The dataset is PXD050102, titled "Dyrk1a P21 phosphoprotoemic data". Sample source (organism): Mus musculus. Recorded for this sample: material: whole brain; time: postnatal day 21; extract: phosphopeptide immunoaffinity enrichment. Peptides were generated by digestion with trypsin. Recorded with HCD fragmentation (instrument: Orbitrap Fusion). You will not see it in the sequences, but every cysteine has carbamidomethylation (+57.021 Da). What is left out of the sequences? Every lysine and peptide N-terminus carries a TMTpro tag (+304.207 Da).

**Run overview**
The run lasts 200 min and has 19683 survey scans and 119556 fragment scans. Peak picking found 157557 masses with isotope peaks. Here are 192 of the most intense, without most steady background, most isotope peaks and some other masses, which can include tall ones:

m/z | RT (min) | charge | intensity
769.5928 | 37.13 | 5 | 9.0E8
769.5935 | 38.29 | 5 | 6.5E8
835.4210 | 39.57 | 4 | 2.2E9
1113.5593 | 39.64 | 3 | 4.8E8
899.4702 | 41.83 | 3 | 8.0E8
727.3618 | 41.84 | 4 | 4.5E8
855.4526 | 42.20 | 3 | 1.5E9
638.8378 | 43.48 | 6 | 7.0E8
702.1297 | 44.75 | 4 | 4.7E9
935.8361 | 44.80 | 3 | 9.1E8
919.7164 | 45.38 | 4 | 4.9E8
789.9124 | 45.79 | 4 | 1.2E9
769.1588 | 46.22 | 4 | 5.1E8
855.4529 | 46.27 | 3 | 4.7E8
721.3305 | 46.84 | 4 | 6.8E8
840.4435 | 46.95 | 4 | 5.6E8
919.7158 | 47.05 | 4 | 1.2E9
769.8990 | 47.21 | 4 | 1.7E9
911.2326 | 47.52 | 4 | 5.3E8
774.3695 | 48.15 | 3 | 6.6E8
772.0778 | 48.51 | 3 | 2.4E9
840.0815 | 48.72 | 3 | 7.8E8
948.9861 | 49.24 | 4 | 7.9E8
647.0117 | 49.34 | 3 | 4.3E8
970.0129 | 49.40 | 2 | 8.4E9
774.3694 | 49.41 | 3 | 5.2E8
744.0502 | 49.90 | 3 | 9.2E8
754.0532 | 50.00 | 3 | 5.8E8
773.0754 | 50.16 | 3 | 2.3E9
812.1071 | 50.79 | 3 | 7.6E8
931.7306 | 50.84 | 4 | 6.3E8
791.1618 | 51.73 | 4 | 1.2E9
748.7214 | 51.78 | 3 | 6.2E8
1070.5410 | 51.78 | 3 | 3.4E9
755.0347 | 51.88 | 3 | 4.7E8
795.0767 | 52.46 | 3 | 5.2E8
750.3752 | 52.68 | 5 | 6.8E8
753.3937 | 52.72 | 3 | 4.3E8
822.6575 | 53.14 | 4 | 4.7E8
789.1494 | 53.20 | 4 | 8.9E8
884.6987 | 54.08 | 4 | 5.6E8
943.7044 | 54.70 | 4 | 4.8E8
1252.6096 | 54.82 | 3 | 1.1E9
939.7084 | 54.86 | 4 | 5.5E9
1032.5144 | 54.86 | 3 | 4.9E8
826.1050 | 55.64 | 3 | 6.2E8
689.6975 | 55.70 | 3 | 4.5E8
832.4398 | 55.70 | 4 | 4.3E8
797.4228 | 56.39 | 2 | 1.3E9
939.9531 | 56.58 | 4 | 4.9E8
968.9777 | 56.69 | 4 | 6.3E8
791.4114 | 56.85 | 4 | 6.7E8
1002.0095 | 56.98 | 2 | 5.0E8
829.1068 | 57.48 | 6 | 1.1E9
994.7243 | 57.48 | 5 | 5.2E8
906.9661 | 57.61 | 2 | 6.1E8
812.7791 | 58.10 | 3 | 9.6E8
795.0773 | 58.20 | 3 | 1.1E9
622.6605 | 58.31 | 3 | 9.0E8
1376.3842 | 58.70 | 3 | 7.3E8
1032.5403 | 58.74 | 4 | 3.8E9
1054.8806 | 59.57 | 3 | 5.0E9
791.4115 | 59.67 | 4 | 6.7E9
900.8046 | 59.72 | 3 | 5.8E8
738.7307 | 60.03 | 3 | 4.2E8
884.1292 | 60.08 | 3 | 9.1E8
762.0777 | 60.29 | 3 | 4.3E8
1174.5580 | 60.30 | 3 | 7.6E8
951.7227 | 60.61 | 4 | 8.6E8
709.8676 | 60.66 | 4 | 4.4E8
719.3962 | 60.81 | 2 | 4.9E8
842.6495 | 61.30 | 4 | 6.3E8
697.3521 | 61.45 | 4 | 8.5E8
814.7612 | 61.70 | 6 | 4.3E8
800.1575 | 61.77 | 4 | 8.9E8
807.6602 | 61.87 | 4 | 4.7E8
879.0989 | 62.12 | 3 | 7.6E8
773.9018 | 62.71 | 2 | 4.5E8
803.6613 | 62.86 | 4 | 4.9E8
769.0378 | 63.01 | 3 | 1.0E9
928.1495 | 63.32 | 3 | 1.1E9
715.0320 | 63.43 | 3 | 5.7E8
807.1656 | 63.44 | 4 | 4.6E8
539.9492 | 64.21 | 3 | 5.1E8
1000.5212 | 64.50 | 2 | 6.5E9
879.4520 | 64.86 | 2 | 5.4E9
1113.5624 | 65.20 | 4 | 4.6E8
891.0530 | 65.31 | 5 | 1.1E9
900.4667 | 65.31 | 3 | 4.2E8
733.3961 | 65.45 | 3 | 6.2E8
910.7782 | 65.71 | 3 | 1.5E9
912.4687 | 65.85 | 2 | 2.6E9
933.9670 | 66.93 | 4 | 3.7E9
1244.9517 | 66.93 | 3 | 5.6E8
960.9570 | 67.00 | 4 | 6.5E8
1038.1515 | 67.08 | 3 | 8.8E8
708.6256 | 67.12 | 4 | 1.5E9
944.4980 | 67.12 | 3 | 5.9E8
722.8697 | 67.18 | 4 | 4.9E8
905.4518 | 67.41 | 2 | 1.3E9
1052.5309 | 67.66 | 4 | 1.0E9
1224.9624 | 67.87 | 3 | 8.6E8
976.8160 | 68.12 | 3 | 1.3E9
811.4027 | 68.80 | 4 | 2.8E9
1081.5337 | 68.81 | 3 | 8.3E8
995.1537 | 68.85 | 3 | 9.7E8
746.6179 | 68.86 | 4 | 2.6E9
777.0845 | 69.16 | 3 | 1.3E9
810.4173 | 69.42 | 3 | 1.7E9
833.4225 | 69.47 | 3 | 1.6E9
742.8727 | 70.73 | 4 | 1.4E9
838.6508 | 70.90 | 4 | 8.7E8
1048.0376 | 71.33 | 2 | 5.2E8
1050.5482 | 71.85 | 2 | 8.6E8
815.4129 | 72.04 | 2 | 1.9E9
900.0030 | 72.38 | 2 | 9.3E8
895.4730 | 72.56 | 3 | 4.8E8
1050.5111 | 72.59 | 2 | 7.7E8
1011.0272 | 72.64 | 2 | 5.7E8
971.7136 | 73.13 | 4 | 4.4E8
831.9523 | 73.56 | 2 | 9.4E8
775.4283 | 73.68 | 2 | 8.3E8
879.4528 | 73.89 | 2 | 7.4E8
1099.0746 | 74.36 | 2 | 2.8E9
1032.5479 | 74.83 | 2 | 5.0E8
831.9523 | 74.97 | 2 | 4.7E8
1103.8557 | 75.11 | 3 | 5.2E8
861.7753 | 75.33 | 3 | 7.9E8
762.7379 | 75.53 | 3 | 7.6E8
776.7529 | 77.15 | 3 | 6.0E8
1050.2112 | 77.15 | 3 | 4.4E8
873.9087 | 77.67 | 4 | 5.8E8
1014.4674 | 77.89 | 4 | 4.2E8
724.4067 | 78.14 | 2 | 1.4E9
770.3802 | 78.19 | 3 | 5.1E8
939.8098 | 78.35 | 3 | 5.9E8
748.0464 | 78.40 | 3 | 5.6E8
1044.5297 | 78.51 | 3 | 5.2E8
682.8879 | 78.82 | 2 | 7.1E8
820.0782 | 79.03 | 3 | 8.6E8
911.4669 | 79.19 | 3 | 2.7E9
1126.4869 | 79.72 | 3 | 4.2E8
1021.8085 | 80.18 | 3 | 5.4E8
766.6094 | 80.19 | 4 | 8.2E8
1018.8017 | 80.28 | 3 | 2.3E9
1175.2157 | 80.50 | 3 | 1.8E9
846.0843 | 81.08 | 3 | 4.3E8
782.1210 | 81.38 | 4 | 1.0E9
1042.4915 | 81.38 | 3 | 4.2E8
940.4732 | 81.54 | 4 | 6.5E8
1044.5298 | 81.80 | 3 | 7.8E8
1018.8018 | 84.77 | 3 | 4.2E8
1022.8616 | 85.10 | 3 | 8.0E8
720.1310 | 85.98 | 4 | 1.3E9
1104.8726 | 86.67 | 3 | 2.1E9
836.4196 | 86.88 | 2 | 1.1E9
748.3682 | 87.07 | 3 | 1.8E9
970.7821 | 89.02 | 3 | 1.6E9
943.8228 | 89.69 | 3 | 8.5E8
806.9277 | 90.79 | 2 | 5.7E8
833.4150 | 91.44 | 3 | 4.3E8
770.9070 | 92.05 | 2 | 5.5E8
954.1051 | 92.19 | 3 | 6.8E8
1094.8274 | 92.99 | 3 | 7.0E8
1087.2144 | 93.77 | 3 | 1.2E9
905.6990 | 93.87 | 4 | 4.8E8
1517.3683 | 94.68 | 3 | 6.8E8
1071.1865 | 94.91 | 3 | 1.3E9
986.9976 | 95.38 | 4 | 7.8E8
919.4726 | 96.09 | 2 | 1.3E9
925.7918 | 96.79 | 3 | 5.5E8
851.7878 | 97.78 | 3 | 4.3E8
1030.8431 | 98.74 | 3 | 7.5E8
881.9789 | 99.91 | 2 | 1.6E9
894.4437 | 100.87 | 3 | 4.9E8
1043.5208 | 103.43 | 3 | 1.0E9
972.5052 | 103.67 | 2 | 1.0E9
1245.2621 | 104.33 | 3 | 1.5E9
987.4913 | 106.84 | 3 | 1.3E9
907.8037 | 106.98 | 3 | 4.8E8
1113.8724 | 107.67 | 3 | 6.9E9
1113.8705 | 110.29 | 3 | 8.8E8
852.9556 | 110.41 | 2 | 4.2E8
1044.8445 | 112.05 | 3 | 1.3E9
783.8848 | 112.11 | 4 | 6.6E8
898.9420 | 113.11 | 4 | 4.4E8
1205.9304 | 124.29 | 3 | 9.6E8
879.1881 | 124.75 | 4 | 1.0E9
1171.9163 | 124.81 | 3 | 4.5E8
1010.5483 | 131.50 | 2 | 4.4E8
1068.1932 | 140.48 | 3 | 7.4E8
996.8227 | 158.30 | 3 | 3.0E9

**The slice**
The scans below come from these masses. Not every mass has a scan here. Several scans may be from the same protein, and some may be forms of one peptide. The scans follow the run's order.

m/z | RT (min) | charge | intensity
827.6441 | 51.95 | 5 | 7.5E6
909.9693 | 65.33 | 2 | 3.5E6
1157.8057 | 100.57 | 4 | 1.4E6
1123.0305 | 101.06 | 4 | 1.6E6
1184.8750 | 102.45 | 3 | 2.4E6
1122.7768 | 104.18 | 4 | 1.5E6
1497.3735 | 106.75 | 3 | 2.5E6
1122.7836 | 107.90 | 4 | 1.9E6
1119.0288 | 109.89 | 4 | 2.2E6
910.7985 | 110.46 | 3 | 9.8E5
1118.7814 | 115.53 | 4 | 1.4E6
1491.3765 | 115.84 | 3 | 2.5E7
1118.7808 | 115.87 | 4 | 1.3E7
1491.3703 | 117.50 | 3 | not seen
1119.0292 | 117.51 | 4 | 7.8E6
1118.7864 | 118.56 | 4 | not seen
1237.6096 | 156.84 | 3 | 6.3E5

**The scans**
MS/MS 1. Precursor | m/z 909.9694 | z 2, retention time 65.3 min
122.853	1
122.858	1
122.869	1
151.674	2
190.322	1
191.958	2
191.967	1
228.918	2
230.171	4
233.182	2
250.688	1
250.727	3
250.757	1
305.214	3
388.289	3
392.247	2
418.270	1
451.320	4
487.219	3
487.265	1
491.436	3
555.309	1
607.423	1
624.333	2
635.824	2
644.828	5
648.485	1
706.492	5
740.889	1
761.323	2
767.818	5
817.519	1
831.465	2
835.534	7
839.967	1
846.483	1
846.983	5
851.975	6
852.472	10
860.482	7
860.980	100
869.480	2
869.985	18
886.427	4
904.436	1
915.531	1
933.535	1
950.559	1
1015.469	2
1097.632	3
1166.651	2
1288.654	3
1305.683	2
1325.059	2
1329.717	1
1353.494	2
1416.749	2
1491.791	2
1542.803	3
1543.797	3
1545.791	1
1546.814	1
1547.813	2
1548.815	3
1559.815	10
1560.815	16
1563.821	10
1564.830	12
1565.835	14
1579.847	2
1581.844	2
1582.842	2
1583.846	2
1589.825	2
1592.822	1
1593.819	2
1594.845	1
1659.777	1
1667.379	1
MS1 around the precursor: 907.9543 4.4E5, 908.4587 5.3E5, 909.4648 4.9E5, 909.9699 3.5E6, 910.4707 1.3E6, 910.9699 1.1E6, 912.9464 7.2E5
Fragment ions: 305.214 (whole tag) | 392.247 (b1) | 418.270 (y4^2) | 451.320 (y1) | 555.309 (b2) | 607.423 (y2) | 624.333 (b3-H3PO4) | 635.824 (b8-H3PO4^2) | 706.492 (y3) | 817.519 (y4-H2O) | 835.534 (y4) | 860.980 (precursor-H3PO4^2) | 886.427 (b5-H3PO4) | 933.535 (y5-NH3) | 950.559 (y5) | 1015.469 (b6-H3PO4) | 1097.632 (y6) | 1166.651 (y7-H3PO4) | 1329.717 (y8-H3PO4)
Candidates, best first: {"SYS[+79.9663]FDEVRK": 0.99}

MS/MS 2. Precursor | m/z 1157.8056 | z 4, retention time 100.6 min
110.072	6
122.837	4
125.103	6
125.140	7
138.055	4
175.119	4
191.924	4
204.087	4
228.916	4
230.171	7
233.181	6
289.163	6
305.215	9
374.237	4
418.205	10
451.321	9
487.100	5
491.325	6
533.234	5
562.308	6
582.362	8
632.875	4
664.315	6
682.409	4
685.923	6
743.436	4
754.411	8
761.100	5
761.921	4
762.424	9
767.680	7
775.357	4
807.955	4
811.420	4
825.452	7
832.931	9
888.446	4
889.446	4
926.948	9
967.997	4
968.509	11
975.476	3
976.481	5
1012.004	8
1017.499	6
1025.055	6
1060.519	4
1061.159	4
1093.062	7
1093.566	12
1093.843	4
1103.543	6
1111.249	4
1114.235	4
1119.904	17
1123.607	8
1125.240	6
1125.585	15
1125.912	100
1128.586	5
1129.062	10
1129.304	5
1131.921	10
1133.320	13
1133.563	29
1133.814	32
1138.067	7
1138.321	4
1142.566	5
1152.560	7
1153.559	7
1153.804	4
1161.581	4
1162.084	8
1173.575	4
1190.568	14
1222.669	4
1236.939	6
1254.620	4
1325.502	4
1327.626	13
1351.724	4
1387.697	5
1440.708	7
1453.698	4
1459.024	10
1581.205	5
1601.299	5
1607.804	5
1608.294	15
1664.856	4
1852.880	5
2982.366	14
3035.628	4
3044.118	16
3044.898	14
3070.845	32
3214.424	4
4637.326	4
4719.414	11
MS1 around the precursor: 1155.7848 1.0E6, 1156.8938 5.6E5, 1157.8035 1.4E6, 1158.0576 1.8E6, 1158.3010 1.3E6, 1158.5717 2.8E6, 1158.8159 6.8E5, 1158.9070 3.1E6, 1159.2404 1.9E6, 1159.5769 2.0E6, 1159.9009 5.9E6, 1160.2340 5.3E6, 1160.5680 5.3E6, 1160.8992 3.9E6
Fragment ions: 110.072 (imm(H)) | 305.215 (whole tag) | 451.321 (y1) | 562.308 (b7^2) | 582.362 (y2) | 685.923 (y7^2) | 743.436 (y8^2) | 754.411 (y4) | 807.955 (y9^2) | 825.452 (y5) | 832.931 (b12^2) | 976.481 (b15^2) | 1012.004 (b16^2) | 1093.062 (y14-H3PO4^2) | 1093.566 (y14-H3PO4^2 iso1) | 1123.607 (b7) | 1133.320 (precursor-H3PO4^4) | 1133.563 (precursor-H3PO4^4 iso1) | 1133.814 (precursor-H3PO4^4 iso2) | 1153.559 (precursor-NH3^4) | 1153.804 (precursor-NH3^4 iso1) | 1161.581 (y15-H3PO4^2) | 1162.084 (y15-H3PO4^2 iso1) | 1173.575 (b18^2) | 1222.669 (b8) | 1254.620 (y16-H3PO4^2) | 1351.724 (b9) | 1664.856 (b12)
Candidates, best first: {"REFITGDVEPTDAESAWHS[+79.9663]ENEEEDKLAGDMK": 0.90}

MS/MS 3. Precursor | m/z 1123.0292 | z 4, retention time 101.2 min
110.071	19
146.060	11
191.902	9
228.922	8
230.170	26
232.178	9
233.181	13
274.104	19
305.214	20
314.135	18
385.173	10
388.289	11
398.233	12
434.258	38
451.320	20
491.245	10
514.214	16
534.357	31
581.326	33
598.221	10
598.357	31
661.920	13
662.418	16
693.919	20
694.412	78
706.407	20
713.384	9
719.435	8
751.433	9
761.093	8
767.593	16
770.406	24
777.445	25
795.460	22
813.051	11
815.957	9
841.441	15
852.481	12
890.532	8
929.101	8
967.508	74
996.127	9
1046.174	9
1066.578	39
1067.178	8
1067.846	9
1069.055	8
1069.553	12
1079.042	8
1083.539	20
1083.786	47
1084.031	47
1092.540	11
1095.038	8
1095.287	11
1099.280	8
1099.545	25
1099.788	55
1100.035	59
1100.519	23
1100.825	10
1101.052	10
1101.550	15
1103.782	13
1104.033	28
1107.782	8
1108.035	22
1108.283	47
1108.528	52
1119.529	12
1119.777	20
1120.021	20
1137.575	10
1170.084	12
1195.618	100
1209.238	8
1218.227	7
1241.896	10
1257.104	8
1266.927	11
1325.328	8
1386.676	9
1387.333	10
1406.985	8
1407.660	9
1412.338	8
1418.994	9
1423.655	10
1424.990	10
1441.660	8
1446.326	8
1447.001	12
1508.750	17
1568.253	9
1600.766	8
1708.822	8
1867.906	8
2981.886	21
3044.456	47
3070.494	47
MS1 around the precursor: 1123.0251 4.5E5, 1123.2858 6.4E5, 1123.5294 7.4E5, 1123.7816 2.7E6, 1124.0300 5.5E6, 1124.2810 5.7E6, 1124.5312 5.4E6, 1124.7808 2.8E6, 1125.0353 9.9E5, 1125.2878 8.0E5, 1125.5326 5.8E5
Fragment ions: 110.071 (imm(H)) | 274.104 (internal TGD) | 305.214 (whole tag) | 314.135 (internal PTD) | 385.173 (internal PTDA) | 434.258 (b1) | 451.320 (y1) | 514.214 (internal PTDAE) | 534.357 (y2-CH4SO) | 581.326 (b2) | 598.357 (y2) | 661.920 (y7-CH4SO^2) | 662.418 (y7-CH4SO^2 iso1) | 693.919 (y7^2) | 694.412 (b3) | 706.407 (y4-CH4SO) | 713.384 (y3) | 719.435 (y8-CH4SO^2) | 751.433 (y8^2) | 770.406 (y4) | 777.445 (b4-H2O) | 795.460 (b4) | 815.957 (y9^2) | 841.441 (y5) | 852.481 (b5) | 890.532 (y6-CH4SO) | 967.508 (b6) | 1066.578 (b7) | 1101.052 (y14-H3PO4^2) | 1101.550 (y14-H3PO4^2 iso1) | 1195.618 (b8) | 1508.750 (b11) | 1708.822 (b13)
Candidates, best first: {"EFITGDVEPTDAESAWHS[+79.9663]ENEEEDKLAGDM[+15.9949]K with an M+1 precursor": 0.90, "EFITGDVEPTDAES[+79.9663]AWHSENEEEDKLAGDM[+15.9949]K with an M+1 precursor": 0.10}
Localization is not certain.

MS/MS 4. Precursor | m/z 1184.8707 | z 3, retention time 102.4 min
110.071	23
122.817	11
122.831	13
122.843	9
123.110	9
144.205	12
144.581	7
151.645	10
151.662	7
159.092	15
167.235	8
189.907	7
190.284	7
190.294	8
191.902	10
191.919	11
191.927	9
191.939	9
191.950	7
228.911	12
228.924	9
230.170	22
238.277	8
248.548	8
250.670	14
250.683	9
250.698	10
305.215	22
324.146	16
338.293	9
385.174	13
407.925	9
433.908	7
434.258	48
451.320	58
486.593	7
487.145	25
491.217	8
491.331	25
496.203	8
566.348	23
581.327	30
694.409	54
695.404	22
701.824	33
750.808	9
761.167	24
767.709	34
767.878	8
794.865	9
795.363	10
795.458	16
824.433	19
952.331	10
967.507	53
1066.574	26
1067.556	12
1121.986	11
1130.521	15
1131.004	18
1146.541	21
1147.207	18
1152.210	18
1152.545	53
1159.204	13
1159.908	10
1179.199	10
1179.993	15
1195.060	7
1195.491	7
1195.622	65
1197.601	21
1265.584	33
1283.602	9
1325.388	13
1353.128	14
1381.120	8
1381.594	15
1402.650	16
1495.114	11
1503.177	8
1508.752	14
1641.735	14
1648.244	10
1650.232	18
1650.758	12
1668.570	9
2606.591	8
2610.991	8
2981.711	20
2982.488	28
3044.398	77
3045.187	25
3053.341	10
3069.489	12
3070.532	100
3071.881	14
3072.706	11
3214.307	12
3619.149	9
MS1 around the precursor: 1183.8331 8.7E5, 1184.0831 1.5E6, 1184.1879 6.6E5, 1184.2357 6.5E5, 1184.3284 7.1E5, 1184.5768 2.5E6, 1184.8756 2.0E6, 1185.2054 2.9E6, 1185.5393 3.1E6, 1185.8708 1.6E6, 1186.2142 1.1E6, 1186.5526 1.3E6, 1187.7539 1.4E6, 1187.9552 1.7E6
Fragment ions: 110.071 (imm(H)) | 159.092 (imm(W)) | 305.215 (whole tag) | 385.174 (internal PTDA) | 434.258 (b1) | 451.320 (y1) | 566.348 (y2) | 581.327 (b2) | 694.409 (b3) | 701.824 (y9-H3PO4^2) | 750.808 (y9^2) | 794.865 (y10-H3PO4^2) | 795.363 (y10-H3PO4^2 iso1) | 795.458 (b4) | 824.433 (y4) | 967.507 (b6) | 1066.574 (b7) | 1152.210 (precursor-H3PO4^3) | 1152.545 (precursor-H3PO4^3 iso1) | 1179.199 (precursor-NH3^3) | 1195.622 (b8) | 1265.584 (y8-H3PO4) | 1402.650 (y9-H3PO4) | 1508.752 (b11)
Candidates, best first: {"EFITGDVEPTDAESAWHS[+79.9663]ENEEEDK": 0.99}

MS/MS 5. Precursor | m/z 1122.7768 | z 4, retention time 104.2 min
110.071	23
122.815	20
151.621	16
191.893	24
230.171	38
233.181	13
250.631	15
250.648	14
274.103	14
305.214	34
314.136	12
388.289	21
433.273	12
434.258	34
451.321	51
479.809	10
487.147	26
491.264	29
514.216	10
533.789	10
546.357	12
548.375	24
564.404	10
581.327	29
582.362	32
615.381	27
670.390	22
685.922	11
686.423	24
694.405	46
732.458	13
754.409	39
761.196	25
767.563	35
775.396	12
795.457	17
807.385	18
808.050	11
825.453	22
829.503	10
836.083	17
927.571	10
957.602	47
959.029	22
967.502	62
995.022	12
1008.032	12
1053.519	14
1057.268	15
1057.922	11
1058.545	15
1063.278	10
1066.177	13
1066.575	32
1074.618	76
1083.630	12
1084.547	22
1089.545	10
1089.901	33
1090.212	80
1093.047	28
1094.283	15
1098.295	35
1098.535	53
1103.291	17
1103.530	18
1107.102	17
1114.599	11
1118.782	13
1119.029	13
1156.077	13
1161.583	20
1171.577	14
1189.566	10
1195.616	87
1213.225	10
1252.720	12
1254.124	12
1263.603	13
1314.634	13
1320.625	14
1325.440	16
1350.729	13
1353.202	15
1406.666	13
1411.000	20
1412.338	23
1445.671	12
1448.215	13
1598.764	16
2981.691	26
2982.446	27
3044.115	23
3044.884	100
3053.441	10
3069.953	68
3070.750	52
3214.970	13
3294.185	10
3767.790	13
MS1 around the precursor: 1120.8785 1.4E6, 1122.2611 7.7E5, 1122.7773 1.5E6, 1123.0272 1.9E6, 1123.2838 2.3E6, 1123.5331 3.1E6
Relative to scan 2, this peptide measures about 140.12 Da lighter. Shared peaks include scan 2's y1, y2, y4, y5 and y7^2.
Fragment ions: 110.071 (imm(H)) | 274.103 (internal TGD) | 305.214 (whole tag) | 434.258 (b1) | 451.321 (y1) | 581.327 (b2) | 582.362 (y2) | 685.922 (y7^2) | 694.405 (b3) | 732.458 (internal DKLA) | 754.409 (y4) | 795.457 (b4) | 825.453 (y5) | 967.502 (b6) | 1058.545 (y13^2) | 1066.575 (b7) | 1093.047 (y14-H2O^2) | 1098.295 (precursor-H3PO4^4) | 1161.583 (y15-H2O^2) | 1195.616 (b8) | 1406.666 (y19-NH3^2)
Candidates, best first: {"EFITGDVEPT[+79.9663]DAESAW[+15.9949]HSENEEEDKLAGDMK": 0.80, "EFITGDVEPT[+79.9663]DAESAWH[+15.9949]SENEEEDKLAGDMK": 0.10}
Localization is not certain.

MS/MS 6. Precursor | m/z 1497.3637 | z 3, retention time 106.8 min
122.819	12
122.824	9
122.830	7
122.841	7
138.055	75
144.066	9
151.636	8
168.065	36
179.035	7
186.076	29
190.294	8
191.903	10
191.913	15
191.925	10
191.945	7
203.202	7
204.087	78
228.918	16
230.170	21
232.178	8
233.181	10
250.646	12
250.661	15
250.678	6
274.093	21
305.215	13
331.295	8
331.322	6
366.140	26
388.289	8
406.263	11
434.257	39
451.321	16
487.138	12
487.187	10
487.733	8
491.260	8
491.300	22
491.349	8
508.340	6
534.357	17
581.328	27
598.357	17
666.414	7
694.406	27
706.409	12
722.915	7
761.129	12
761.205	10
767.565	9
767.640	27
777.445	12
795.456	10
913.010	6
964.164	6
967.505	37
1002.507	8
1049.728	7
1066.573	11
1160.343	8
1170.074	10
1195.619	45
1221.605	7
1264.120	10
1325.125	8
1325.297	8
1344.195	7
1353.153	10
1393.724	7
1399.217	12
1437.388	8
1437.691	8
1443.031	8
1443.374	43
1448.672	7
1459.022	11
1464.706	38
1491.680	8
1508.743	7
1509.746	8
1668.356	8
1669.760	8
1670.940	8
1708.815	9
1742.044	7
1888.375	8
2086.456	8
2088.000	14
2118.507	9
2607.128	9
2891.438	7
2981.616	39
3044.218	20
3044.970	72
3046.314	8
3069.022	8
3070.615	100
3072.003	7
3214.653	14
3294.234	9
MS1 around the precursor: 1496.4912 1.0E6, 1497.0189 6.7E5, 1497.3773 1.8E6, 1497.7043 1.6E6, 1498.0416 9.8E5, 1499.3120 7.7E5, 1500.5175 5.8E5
Fragment ions: 305.215 (whole tag) | 406.263 (a1) | 434.257 (b1) | 451.321 (y1) | 534.357 (y2-CH4SO) | 581.328 (b2) | 598.357 (y2) | 666.414 (a3) | 694.406 (b3) | 706.409 (y4-CH4SO) | 777.445 (b4-H2O) | 795.456 (b4) | 967.505 (b6) | 1002.507 (y12^2) | 1066.573 (b7) | 1170.074 (y15-H2O^2) | 1195.619 (b8) | 1393.724 (b10) | 1508.743 (b11) | 1509.746 (b11 iso1) | 1708.815 (b13)
Candidates, best first: {"EFITGDVEPTDAES[+79.9663]AWHSEN[+0.9840]EEEDKLAGDM[+15.9949]K with an M+1 precursor": 0.35, "EFITGDVEPTDAESAWHS[+79.9663]ENEEEDKLAGDM[+15.9949]K with an M+2 precursor": 0.30, "EFITGDVEPTDAES[+79.9663]AWHSENEEEDKLAGDM[+15.9949]K with an M+2 precursor": 0.20}

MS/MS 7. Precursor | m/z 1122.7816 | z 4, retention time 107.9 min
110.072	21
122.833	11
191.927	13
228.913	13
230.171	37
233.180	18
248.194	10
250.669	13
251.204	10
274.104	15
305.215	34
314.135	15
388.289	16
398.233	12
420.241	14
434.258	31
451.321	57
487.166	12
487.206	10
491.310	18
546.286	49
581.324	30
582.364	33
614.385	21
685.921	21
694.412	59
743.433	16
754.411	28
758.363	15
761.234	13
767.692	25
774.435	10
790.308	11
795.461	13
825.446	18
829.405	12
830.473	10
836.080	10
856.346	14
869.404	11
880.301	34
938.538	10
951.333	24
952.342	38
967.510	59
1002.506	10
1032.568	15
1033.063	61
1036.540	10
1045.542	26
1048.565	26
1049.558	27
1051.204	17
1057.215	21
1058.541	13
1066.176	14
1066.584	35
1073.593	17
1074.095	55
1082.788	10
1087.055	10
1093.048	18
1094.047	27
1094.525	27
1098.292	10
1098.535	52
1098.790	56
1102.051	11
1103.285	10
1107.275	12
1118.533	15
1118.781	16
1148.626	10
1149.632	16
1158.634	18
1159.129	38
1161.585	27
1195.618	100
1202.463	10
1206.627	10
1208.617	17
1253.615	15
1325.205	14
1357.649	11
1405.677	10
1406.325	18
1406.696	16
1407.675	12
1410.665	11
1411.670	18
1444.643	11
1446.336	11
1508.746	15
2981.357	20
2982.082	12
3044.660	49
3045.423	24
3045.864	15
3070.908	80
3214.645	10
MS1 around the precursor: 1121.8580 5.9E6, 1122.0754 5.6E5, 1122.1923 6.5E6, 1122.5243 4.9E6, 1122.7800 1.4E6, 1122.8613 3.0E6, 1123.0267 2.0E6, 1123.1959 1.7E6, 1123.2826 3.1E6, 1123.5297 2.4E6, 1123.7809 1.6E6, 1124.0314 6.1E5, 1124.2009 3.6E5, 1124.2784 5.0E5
Compared with scan 2, the neutral mass is about 140.10 Da lighter. Shared peaks include that scan's y1, y2, y4, y5, y7^2 and y8^2.
Fragment ions: 110.072 (imm(H)) | 274.104 (internal TGD) | 305.215 (whole tag) | 314.135 (internal PTD) | 434.258 (b1) | 451.321 (y1) | 581.324 (b2) | 582.364 (y2) | 685.921 (y7^2) | 694.412 (b3) | 743.433 (y8^2) | 754.411 (y4) | 795.461 (b4) | 825.446 (y5) | 938.538 (y6) | 967.510 (b6) | 1048.565 (b7-H2O) | 1058.541 (y13^2) | 1066.584 (b7) | 1093.048 (y14-H3PO4^2) | 1094.525 (b17-H2O^2) | 1098.292 (precursor-H3PO4^4) | 1118.533 (precursor-NH3^4) | 1118.781 (precursor-NH3^4 iso1) | 1161.585 (y15-H3PO4^2) | 1195.618 (b8) | 1508.746 (b11)
Candidates, best first: {"EFITGDVEPTDAESAW[+15.9949]HS[+79.9663]ENEEEDKLAGDMK": 0.95}

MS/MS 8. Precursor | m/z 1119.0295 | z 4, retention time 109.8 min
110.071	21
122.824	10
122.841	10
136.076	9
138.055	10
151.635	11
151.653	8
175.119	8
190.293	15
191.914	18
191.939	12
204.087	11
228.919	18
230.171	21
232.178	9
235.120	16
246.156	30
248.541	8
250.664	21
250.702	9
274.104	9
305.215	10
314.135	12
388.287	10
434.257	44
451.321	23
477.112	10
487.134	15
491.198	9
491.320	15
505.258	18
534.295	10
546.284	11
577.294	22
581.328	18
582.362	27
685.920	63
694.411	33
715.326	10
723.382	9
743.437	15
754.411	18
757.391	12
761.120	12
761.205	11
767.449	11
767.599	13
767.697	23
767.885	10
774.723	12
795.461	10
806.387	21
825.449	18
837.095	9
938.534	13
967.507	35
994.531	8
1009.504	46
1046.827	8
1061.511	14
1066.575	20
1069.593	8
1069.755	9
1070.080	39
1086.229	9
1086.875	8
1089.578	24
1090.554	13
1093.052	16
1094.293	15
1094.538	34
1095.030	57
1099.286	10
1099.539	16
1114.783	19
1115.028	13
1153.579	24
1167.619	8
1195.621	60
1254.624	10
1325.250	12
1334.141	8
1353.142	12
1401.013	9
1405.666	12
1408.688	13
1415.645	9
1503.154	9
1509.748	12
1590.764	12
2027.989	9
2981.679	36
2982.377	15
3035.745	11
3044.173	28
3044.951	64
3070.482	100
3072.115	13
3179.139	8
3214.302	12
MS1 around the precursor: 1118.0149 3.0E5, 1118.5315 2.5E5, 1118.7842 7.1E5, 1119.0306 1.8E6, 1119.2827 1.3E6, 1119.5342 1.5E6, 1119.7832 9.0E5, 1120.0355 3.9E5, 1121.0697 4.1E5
Fragment ions: 110.071 (imm(H)) | 274.104 (internal TGD) | 305.215 (whole tag) | 314.135 (internal PTD) | 434.257 (b1) | 451.321 (y1) | 581.328 (b2) | 582.362 (y2) | 685.920 (y7^2) | 694.411 (b3) | 743.437 (y8^2) | 754.411 (y4) | 795.461 (b4) | 825.449 (y5) | 938.534 (y6) | 967.507 (b6) | 1066.575 (b7) | 1093.052 (y14-H3PO4^2) | 1094.293 (precursor-H3PO4^4) | 1094.538 (precursor-H3PO4^4 iso1) | 1167.619 (a8) | 1195.621 (b8) | 1254.624 (y16-H3PO4^2)
Candidates, best first: {"EFITGDVEPTDAESAWHS[+79.9663]ENEEEDKLAGDMK with an M+1 precursor": 0.75, "EFITGDVEPTDAES[+79.9663]AWHSEN[+0.9840]EEEDKLAGDMK": 0.20}

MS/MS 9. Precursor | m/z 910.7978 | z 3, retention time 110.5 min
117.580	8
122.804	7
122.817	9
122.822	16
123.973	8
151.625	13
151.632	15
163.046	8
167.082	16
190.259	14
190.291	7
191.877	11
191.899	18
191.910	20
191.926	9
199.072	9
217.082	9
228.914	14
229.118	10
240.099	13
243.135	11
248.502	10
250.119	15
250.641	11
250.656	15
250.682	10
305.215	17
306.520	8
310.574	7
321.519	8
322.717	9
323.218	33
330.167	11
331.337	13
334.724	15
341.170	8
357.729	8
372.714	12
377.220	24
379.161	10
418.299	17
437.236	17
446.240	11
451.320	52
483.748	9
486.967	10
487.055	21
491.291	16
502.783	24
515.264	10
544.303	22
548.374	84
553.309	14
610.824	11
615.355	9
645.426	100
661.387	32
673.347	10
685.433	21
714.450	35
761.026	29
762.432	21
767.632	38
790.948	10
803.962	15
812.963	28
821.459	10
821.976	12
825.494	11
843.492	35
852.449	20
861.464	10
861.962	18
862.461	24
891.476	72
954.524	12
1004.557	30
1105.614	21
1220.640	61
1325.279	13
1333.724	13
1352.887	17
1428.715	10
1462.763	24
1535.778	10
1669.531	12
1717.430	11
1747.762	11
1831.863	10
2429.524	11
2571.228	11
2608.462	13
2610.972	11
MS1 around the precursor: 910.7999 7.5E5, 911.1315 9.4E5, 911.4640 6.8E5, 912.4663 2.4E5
Fragment ions: 305.215 (whole tag) | 323.218 (y3^2) | 330.167 (internal LTD) | 357.729 (y4-H3PO4^2) | 418.299 (b1) | 451.320 (y1) | 548.374 (y2) | 645.426 (y3) | 661.387 (b3) | 714.450 (y4-H3PO4) | 762.432 (b4) | 843.492 (y5-H3PO4) | 891.476 (b5) | 1004.557 (b6) | 1105.614 (b7) | 1220.640 (b8) | 1333.724 (b9) | 1462.763 (b10)
Candidates, best first: {"LNETELTDLEAQQES[+79.9663]PPK": 0.99}

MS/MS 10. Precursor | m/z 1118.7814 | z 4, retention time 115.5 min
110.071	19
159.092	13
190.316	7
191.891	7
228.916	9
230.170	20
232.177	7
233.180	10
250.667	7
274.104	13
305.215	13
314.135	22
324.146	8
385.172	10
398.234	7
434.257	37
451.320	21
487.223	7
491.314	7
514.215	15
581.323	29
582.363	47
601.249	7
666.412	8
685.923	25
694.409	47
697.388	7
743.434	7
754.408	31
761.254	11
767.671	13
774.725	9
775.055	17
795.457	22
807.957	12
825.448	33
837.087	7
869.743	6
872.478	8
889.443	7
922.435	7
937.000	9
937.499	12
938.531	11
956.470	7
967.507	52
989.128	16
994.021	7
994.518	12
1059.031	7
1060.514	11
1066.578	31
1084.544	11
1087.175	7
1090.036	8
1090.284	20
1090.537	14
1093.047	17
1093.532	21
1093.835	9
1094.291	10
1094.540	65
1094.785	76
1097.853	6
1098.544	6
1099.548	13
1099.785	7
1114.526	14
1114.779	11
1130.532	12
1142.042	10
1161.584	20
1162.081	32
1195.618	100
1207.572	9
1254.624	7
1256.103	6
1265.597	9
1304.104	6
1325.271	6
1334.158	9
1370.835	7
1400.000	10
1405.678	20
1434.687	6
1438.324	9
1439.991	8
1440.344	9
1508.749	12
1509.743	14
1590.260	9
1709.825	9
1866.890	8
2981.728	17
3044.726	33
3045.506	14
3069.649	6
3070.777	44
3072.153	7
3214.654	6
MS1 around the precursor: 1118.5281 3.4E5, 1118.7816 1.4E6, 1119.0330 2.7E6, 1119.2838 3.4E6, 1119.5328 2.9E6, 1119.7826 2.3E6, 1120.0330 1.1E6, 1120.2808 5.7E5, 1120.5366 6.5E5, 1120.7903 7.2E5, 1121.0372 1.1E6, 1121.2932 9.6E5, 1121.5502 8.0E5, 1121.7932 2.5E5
Compared with scan 7, this peptide measures about 16.00 Da lighter. Recurring here: scan 7's b11, y1, y2, y4, y5, y6, y7^2 and y8^2.
Fragment ions: 110.071 (imm(H)) | 159.092 (imm(W)) | 274.104 (internal TGD) | 305.215 (whole tag) | 314.135 (internal PTD) | 324.146 (internal WH) | 385.172 (internal PTDA) | 434.257 (b1) | 451.320 (y1) | 514.215 (internal PTDAE) | 581.323 (b2) | 582.363 (y2) | 601.249 (internal PTDAES) | 666.412 (a3) | 685.923 (y7^2) | 694.409 (b3) | 697.388 (y3) | 743.434 (y8^2) | 754.408 (y4) | 795.457 (b4) | 807.957 (y9^2) | 825.448 (y5) | 872.478 (y10^2) | 937.000 (y11^2) | 937.499 (y11^2 iso1) | 938.531 (y6) | 967.507 (b6) | 994.021 (y12^2) | 994.518 (y12^2 iso1) | 1066.578 (b7) | 1093.047 (y14-H3PO4^2) | 1094.291 (precursor-H3PO4^4) | 1114.526 (precursor-NH3^4) | 1114.779 (precursor-NH3^4 iso1) | 1142.042 (y14^2) | 1161.584 (y15-H3PO4^2) | 1162.081 (y15-H3PO4^2 iso1) | 1195.618 (b8) | 1254.624 (y16-H3PO4^2) | 1370.835 (y7) | 1508.749 (b11) | 1509.743 (b11 iso1) | 1590.260 (y23-H3PO4^2) | 1866.890 (b15)
Candidates, best first: {"EFITGDVEPTDAESAWHS[+79.9663]ENEEEDKLAGDMK": 0.99}

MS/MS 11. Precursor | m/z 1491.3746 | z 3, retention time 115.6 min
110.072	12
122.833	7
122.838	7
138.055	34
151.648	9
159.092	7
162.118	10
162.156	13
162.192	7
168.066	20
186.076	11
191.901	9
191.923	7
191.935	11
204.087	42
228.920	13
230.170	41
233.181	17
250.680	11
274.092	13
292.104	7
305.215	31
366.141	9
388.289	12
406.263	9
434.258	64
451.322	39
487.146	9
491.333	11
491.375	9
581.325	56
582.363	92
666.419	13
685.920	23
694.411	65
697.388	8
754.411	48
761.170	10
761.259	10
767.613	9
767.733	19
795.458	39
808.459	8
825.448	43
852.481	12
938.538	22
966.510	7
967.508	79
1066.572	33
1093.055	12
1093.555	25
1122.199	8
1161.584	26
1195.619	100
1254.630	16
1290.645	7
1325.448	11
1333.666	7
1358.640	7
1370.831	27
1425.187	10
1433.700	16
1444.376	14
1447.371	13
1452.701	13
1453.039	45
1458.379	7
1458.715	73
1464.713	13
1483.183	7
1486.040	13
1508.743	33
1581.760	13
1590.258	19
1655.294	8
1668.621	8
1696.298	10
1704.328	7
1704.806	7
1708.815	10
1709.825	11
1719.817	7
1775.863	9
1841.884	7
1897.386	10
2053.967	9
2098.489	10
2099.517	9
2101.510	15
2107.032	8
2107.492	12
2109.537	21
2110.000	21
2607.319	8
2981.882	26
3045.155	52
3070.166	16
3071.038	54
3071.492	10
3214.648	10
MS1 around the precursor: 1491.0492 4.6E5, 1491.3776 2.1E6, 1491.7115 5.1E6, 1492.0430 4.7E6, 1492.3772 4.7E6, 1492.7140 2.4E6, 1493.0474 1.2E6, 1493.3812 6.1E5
The same neutral mass as scan 10, at another charge and at about the same time. Recurring here: that scan's y1, y2, y3, y4, y5, y6, y7 and y7^2.
Fragment ions: 110.072 (imm(H)) | 159.092 (imm(W)) | 305.215 (whole tag) | 406.263 (a1) | 434.258 (b1) | 451.322 (y1) | 581.325 (b2) | 582.363 (y2) | 666.419 (a3) | 685.920 (y7^2) | 694.411 (b3) | 697.388 (y3) | 754.411 (y4) | 795.458 (b4) | 825.448 (y5) | 852.481 (b5) | 938.538 (y6) | 967.508 (b6) | 1066.572 (b7) | 1093.055 (y14-H3PO4^2) | 1093.555 (y14-H3PO4^2 iso1) | 1161.584 (y15-H3PO4^2) | 1195.619 (b8) | 1254.630 (y16-H3PO4^2) | 1333.666 (y18-H3PO4^2) | 1370.831 (y7) | 1433.700 (y20-H3PO4^2) | 1458.715 (precursor-H3PO4^3) | 1508.743 (b11) | 1590.258 (y23-H3PO4^2) | 1704.328 (y25-H3PO4^2) | 1708.815 (b13) | 1709.825 (b13 iso1)
Candidates, best first: {"EFITGDVEPTDAESAWHS[+79.9663]ENEEEDKLAGDMK": 0.98}

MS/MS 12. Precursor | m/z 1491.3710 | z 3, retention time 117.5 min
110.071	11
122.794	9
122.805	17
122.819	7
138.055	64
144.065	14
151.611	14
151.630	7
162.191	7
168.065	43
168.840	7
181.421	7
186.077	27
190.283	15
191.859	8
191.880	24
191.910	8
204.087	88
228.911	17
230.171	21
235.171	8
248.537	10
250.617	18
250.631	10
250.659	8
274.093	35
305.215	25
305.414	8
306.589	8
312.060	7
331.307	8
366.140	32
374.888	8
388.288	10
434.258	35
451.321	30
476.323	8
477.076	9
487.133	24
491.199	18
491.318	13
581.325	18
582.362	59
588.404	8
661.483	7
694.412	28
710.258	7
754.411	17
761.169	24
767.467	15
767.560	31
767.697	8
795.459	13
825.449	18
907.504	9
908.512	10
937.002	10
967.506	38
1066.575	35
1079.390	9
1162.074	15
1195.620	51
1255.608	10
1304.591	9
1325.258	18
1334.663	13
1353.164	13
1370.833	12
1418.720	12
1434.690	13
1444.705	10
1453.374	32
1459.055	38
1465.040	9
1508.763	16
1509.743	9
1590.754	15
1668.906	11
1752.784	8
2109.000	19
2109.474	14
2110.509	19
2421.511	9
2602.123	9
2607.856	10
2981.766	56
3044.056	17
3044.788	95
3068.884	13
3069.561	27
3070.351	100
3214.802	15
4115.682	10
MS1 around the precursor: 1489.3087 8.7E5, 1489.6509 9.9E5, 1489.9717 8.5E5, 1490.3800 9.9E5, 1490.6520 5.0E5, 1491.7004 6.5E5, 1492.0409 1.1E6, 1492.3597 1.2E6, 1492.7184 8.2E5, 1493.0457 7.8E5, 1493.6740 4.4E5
Fragment ions: 110.071 (imm(H)) | 305.215 (whole tag) | 434.258 (b1) | 451.321 (y1) | 581.325 (b2) | 582.362 (y2) | 694.412 (b3) | 754.411 (y4) | 767.467 (a4) | 795.459 (b4) | 825.449 (y5) | 937.002 (y11^2) | 967.506 (b6) | 1066.575 (b7) | 1195.620 (b8) | 1370.833 (y7)
Candidates, best first: {"EFITGDVEPTDAESAWHS[+79.9663]ENEEEDKLAGDMK": 0.45, "EFITGDVEPTDAES[+79.9663]AWHSENEEEDKLAGDMK": 0.40}
Localization is not certain.

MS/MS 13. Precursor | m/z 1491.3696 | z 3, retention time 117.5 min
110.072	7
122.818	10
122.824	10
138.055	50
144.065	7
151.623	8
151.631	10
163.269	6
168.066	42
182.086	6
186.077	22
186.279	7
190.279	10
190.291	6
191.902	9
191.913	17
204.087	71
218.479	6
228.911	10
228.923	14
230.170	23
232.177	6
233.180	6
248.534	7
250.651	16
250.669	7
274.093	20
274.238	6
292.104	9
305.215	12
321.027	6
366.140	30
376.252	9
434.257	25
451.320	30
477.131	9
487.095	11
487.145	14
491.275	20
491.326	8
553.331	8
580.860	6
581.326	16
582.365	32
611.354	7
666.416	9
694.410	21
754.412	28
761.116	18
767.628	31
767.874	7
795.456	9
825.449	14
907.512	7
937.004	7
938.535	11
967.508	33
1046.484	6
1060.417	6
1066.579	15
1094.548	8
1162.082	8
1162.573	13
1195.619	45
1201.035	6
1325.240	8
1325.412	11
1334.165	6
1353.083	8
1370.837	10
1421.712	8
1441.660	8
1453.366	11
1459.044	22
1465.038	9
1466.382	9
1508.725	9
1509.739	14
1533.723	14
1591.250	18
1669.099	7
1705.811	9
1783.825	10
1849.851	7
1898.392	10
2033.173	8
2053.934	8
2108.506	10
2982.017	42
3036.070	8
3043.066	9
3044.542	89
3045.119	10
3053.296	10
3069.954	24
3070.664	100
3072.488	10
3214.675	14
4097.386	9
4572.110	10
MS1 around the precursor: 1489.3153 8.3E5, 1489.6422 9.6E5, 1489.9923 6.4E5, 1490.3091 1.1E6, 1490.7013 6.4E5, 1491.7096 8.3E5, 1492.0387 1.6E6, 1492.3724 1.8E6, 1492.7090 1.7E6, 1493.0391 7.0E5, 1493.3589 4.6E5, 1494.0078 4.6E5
Same neutral mass as scan 10, in a different charge state, but 2 min later. Shared peaks include that scan's b8, y1, y2, y4, y5, y6, y7 and y11^2.
Fragment ions: 110.072 (imm(H)) | 305.215 (whole tag) | 434.257 (b1) | 451.320 (y1) | 553.331 (a2) | 581.326 (b2) | 582.365 (y2) | 666.416 (a3) | 694.410 (b3) | 754.412 (y4) | 795.456 (b4) | 825.449 (y5) | 937.004 (y11^2) | 938.535 (y6) | 967.508 (b6) | 1066.579 (b7) | 1195.619 (b8) | 1370.837 (y7)
Candidates, best first: {"EFITGDVEPTDAESAWHS[+79.9663]ENEEEDKLAGDMK": 0.50, "EFITGDVEPTDAES[+79.9663]AWHSENEEEDKLAGDMK": 0.40, "EFITGDVEPT[+79.9663]DAESAWHSENEEEDKLAGDMK": 0.05}
Localization is not certain.

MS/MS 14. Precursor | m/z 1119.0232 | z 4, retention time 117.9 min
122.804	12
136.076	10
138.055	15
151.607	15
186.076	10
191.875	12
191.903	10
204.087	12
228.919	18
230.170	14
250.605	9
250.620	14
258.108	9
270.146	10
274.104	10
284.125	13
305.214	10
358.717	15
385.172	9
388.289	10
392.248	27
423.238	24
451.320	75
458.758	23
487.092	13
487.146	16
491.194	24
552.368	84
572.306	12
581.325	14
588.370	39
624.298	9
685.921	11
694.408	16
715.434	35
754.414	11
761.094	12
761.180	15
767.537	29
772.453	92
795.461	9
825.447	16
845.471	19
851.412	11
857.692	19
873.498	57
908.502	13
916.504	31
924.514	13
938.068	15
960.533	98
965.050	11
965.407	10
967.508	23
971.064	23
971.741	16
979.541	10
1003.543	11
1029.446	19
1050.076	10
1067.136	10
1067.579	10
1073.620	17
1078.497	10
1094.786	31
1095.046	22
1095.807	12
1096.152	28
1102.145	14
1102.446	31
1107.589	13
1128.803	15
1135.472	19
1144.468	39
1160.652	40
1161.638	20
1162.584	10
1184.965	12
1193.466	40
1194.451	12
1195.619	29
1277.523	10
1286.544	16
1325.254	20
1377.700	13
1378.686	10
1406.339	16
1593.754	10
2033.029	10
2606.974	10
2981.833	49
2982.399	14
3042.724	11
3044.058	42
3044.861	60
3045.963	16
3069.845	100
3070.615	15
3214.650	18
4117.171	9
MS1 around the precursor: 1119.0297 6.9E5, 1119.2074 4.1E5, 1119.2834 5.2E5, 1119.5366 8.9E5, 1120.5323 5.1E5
Fragment ions: 305.214 (whole tag) | 451.320 (y1) | 581.325 (b2) | 685.921 (y7^2) | 694.408 (b3) | 754.414 (y4) | 795.461 (b4) | 825.447 (y5) | 967.508 (b6) | 1195.619 (b8)
Candidates, best first: {"EFITGDVEPTDAES[+79.9663]AWHSENEEEDKLAGDMK with an M+1 precursor": 0.30, "EFITGDVEPTDAESAWHS[+79.9663]ENEEEDKLAGDMK with an M+1 precursor": 0.25, "EFITGDVEPT[+79.9663]DAESAWHSENEEEDKLAGDMK with an M+1 precursor": 0.15, "EFITGDVEPT[+79.9663]DAESAWHSEN[+0.9840]EEEDKLAGDMK": 0.15}

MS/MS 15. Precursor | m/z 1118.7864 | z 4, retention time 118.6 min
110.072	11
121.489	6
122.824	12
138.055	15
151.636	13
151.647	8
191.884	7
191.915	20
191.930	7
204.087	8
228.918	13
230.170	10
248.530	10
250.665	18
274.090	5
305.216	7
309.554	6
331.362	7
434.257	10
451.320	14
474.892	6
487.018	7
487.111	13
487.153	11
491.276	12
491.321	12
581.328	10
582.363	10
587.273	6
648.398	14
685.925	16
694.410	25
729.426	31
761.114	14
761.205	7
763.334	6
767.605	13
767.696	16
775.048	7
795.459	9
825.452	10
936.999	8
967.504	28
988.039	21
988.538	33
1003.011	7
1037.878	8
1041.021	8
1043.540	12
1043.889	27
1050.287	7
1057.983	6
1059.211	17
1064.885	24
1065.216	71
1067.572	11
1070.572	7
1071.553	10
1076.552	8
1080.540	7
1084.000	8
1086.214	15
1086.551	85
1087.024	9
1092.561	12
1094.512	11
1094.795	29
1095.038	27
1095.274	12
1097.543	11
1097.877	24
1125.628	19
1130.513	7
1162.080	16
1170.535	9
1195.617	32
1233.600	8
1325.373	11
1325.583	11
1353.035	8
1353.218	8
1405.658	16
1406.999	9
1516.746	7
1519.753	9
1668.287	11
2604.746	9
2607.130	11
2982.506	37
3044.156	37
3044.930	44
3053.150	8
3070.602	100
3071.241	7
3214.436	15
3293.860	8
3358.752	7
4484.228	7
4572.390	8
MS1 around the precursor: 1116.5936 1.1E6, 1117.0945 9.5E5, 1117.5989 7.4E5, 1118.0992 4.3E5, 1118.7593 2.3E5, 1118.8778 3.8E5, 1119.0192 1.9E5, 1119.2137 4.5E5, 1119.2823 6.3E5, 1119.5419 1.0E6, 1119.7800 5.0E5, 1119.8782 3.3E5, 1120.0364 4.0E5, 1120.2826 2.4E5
Fragment ions: 110.072 (imm(H)) | 305.216 (whole tag) | 434.257 (b1) | 451.320 (y1) | 581.328 (b2) | 582.363 (y2) | 685.925 (y7^2) | 694.410 (b3) | 795.459 (b4) | 825.452 (y5) | 936.999 (y11^2) | 967.504 (b6) | 1162.080 (y15-NH3^2) | 1195.617 (b8)
Candidates, best first: {"EFITGDVEPTDAES[+79.9663]AWHSENEEEDKLAGDMK": 0.35, "EFITGDVEPTDAESAWHS[+79.9663]ENEEEDKLAGDMK": 0.35, "EFITGDVEPT[+79.9663]DAESAWHSENEEEDKLAGDMK": 0.15}
Localization is not certain.

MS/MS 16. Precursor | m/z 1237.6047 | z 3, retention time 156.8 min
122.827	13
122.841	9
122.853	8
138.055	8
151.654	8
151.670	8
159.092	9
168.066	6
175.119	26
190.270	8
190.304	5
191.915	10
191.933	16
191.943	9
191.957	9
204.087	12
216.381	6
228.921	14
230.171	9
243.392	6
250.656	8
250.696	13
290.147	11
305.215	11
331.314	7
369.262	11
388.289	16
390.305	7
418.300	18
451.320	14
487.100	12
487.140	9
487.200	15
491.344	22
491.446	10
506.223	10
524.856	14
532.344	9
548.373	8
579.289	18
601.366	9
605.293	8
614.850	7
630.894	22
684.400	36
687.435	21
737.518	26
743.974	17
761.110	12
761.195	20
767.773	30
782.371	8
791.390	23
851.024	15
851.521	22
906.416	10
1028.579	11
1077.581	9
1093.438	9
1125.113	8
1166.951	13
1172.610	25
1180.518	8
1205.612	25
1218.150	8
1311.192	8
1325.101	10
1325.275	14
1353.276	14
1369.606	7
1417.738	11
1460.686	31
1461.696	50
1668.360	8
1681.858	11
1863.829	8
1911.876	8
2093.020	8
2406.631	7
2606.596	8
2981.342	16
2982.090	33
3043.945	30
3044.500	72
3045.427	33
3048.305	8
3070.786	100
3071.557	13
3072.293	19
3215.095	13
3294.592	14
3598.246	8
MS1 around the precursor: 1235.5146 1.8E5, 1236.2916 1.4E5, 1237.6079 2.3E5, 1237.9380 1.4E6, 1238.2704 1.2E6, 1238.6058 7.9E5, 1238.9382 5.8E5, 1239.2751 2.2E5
Fragment ions: 159.092 (imm(W)) | 175.119 (y1) | 290.147 (y2) | 305.215 (whole tag) | 390.305 (a1) | 418.300 (b1) | 506.223 (y4) | 532.344 (b2) | 601.366 (b3-H3PO4) | 605.293 (y5) | 782.371 (b4-H3PO4) | 791.390 (y7) | 906.416 (y8) | 1180.518 (b8-H3PO4) | 1460.686 (y14) | 1461.696 (y14 iso1)
Candidates, best first: {"LNS[+79.9663]T[+79.9663]PDADWLQLKPLAGTDDSVVSEDR": 0.90}

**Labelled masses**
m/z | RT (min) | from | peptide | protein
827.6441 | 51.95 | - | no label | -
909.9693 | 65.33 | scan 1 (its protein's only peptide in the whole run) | SYS[+79.9663]FDEVRK | Nampt (rests on one peptide)
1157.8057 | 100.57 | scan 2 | REFITGDVEPTDAESAWHS[+79.9663]ENEEEDKLAGDMK | Nap1l4
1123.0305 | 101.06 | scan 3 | EFITGDVEPTDAESAWHS[+79.9663]ENEEEDKLAGDM[+15.9949]K with an M+1 precursor (site uncertain) | Nap1l4
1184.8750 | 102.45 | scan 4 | EFITGDVEPTDAESAWHS[+79.9663]ENEEEDK | Nap1l4
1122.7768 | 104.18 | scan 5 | EFITGDVEPT[+79.9663]DAESAW[+15.9949]HSENEEEDKLAGDMK (site uncertain) | Nap1l4
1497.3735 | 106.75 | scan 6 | EFITGDVEPTDAES[+79.9663]AWHSEN[+0.9840]EEEDKLAGDM[+15.9949]K with an M+1 precursor (modification uncertain) | Nap1l4
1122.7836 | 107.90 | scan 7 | EFITGDVEPTDAESAW[+15.9949]HS[+79.9663]ENEEEDKLAGDMK | Nap1l4
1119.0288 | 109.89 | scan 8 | EFITGDVEPTDAESAWHS[+79.9663]ENEEEDKLAGDMK with an M+1 precursor (modification uncertain) | Nap1l4
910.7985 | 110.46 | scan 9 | LNETELTDLEAQQES[+79.9663]PPK | Slc39a10
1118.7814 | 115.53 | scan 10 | EFITGDVEPTDAESAWHS[+79.9663]ENEEEDKLAGDMK | Nap1l4
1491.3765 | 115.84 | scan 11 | EFITGDVEPTDAESAWHS[+79.9663]ENEEEDKLAGDMK | Nap1l4
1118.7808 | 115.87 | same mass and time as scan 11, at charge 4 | EFITGDVEPTDAESAWHS[+79.9663]ENEEEDKLAGDMK | Nap1l4
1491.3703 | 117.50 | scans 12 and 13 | EFITGDVEPTDAESAWHS[+79.9663]ENEEEDKLAGDMK (site uncertain) | Nap1l4
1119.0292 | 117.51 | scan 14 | EFITGDVEPTDAES[+79.9663]AWHSENEEEDKLAGDMK with an M+1 precursor (modification uncertain) | Nap1l4
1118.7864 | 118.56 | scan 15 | EFITGDVEPTDAES[+79.9663]AWHSENEEEDKLAGDMK (site uncertain) | Nap1l4
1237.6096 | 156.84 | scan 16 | LNS[+79.9663]T[+79.9663]PDADWLQLKPLAGTDDSVVSEDR | Slc39a10

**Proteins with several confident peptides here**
- Scans 2, 3, 4, 5, 6, 7, 8, 10, 11, 12, 13, 14 and 15: 3 peptides of Nucleosome assembly protein 1-like 4 (Nap1l4, Q78ZA7). These scans cover residues 107-138 of its 375 residues.
- Scans 9 and 16: 2 peptides of Zinc transporter ZIP10 (Slc39a10, Q6P5F6). These scans cover residues 552-596 of its 833 residues.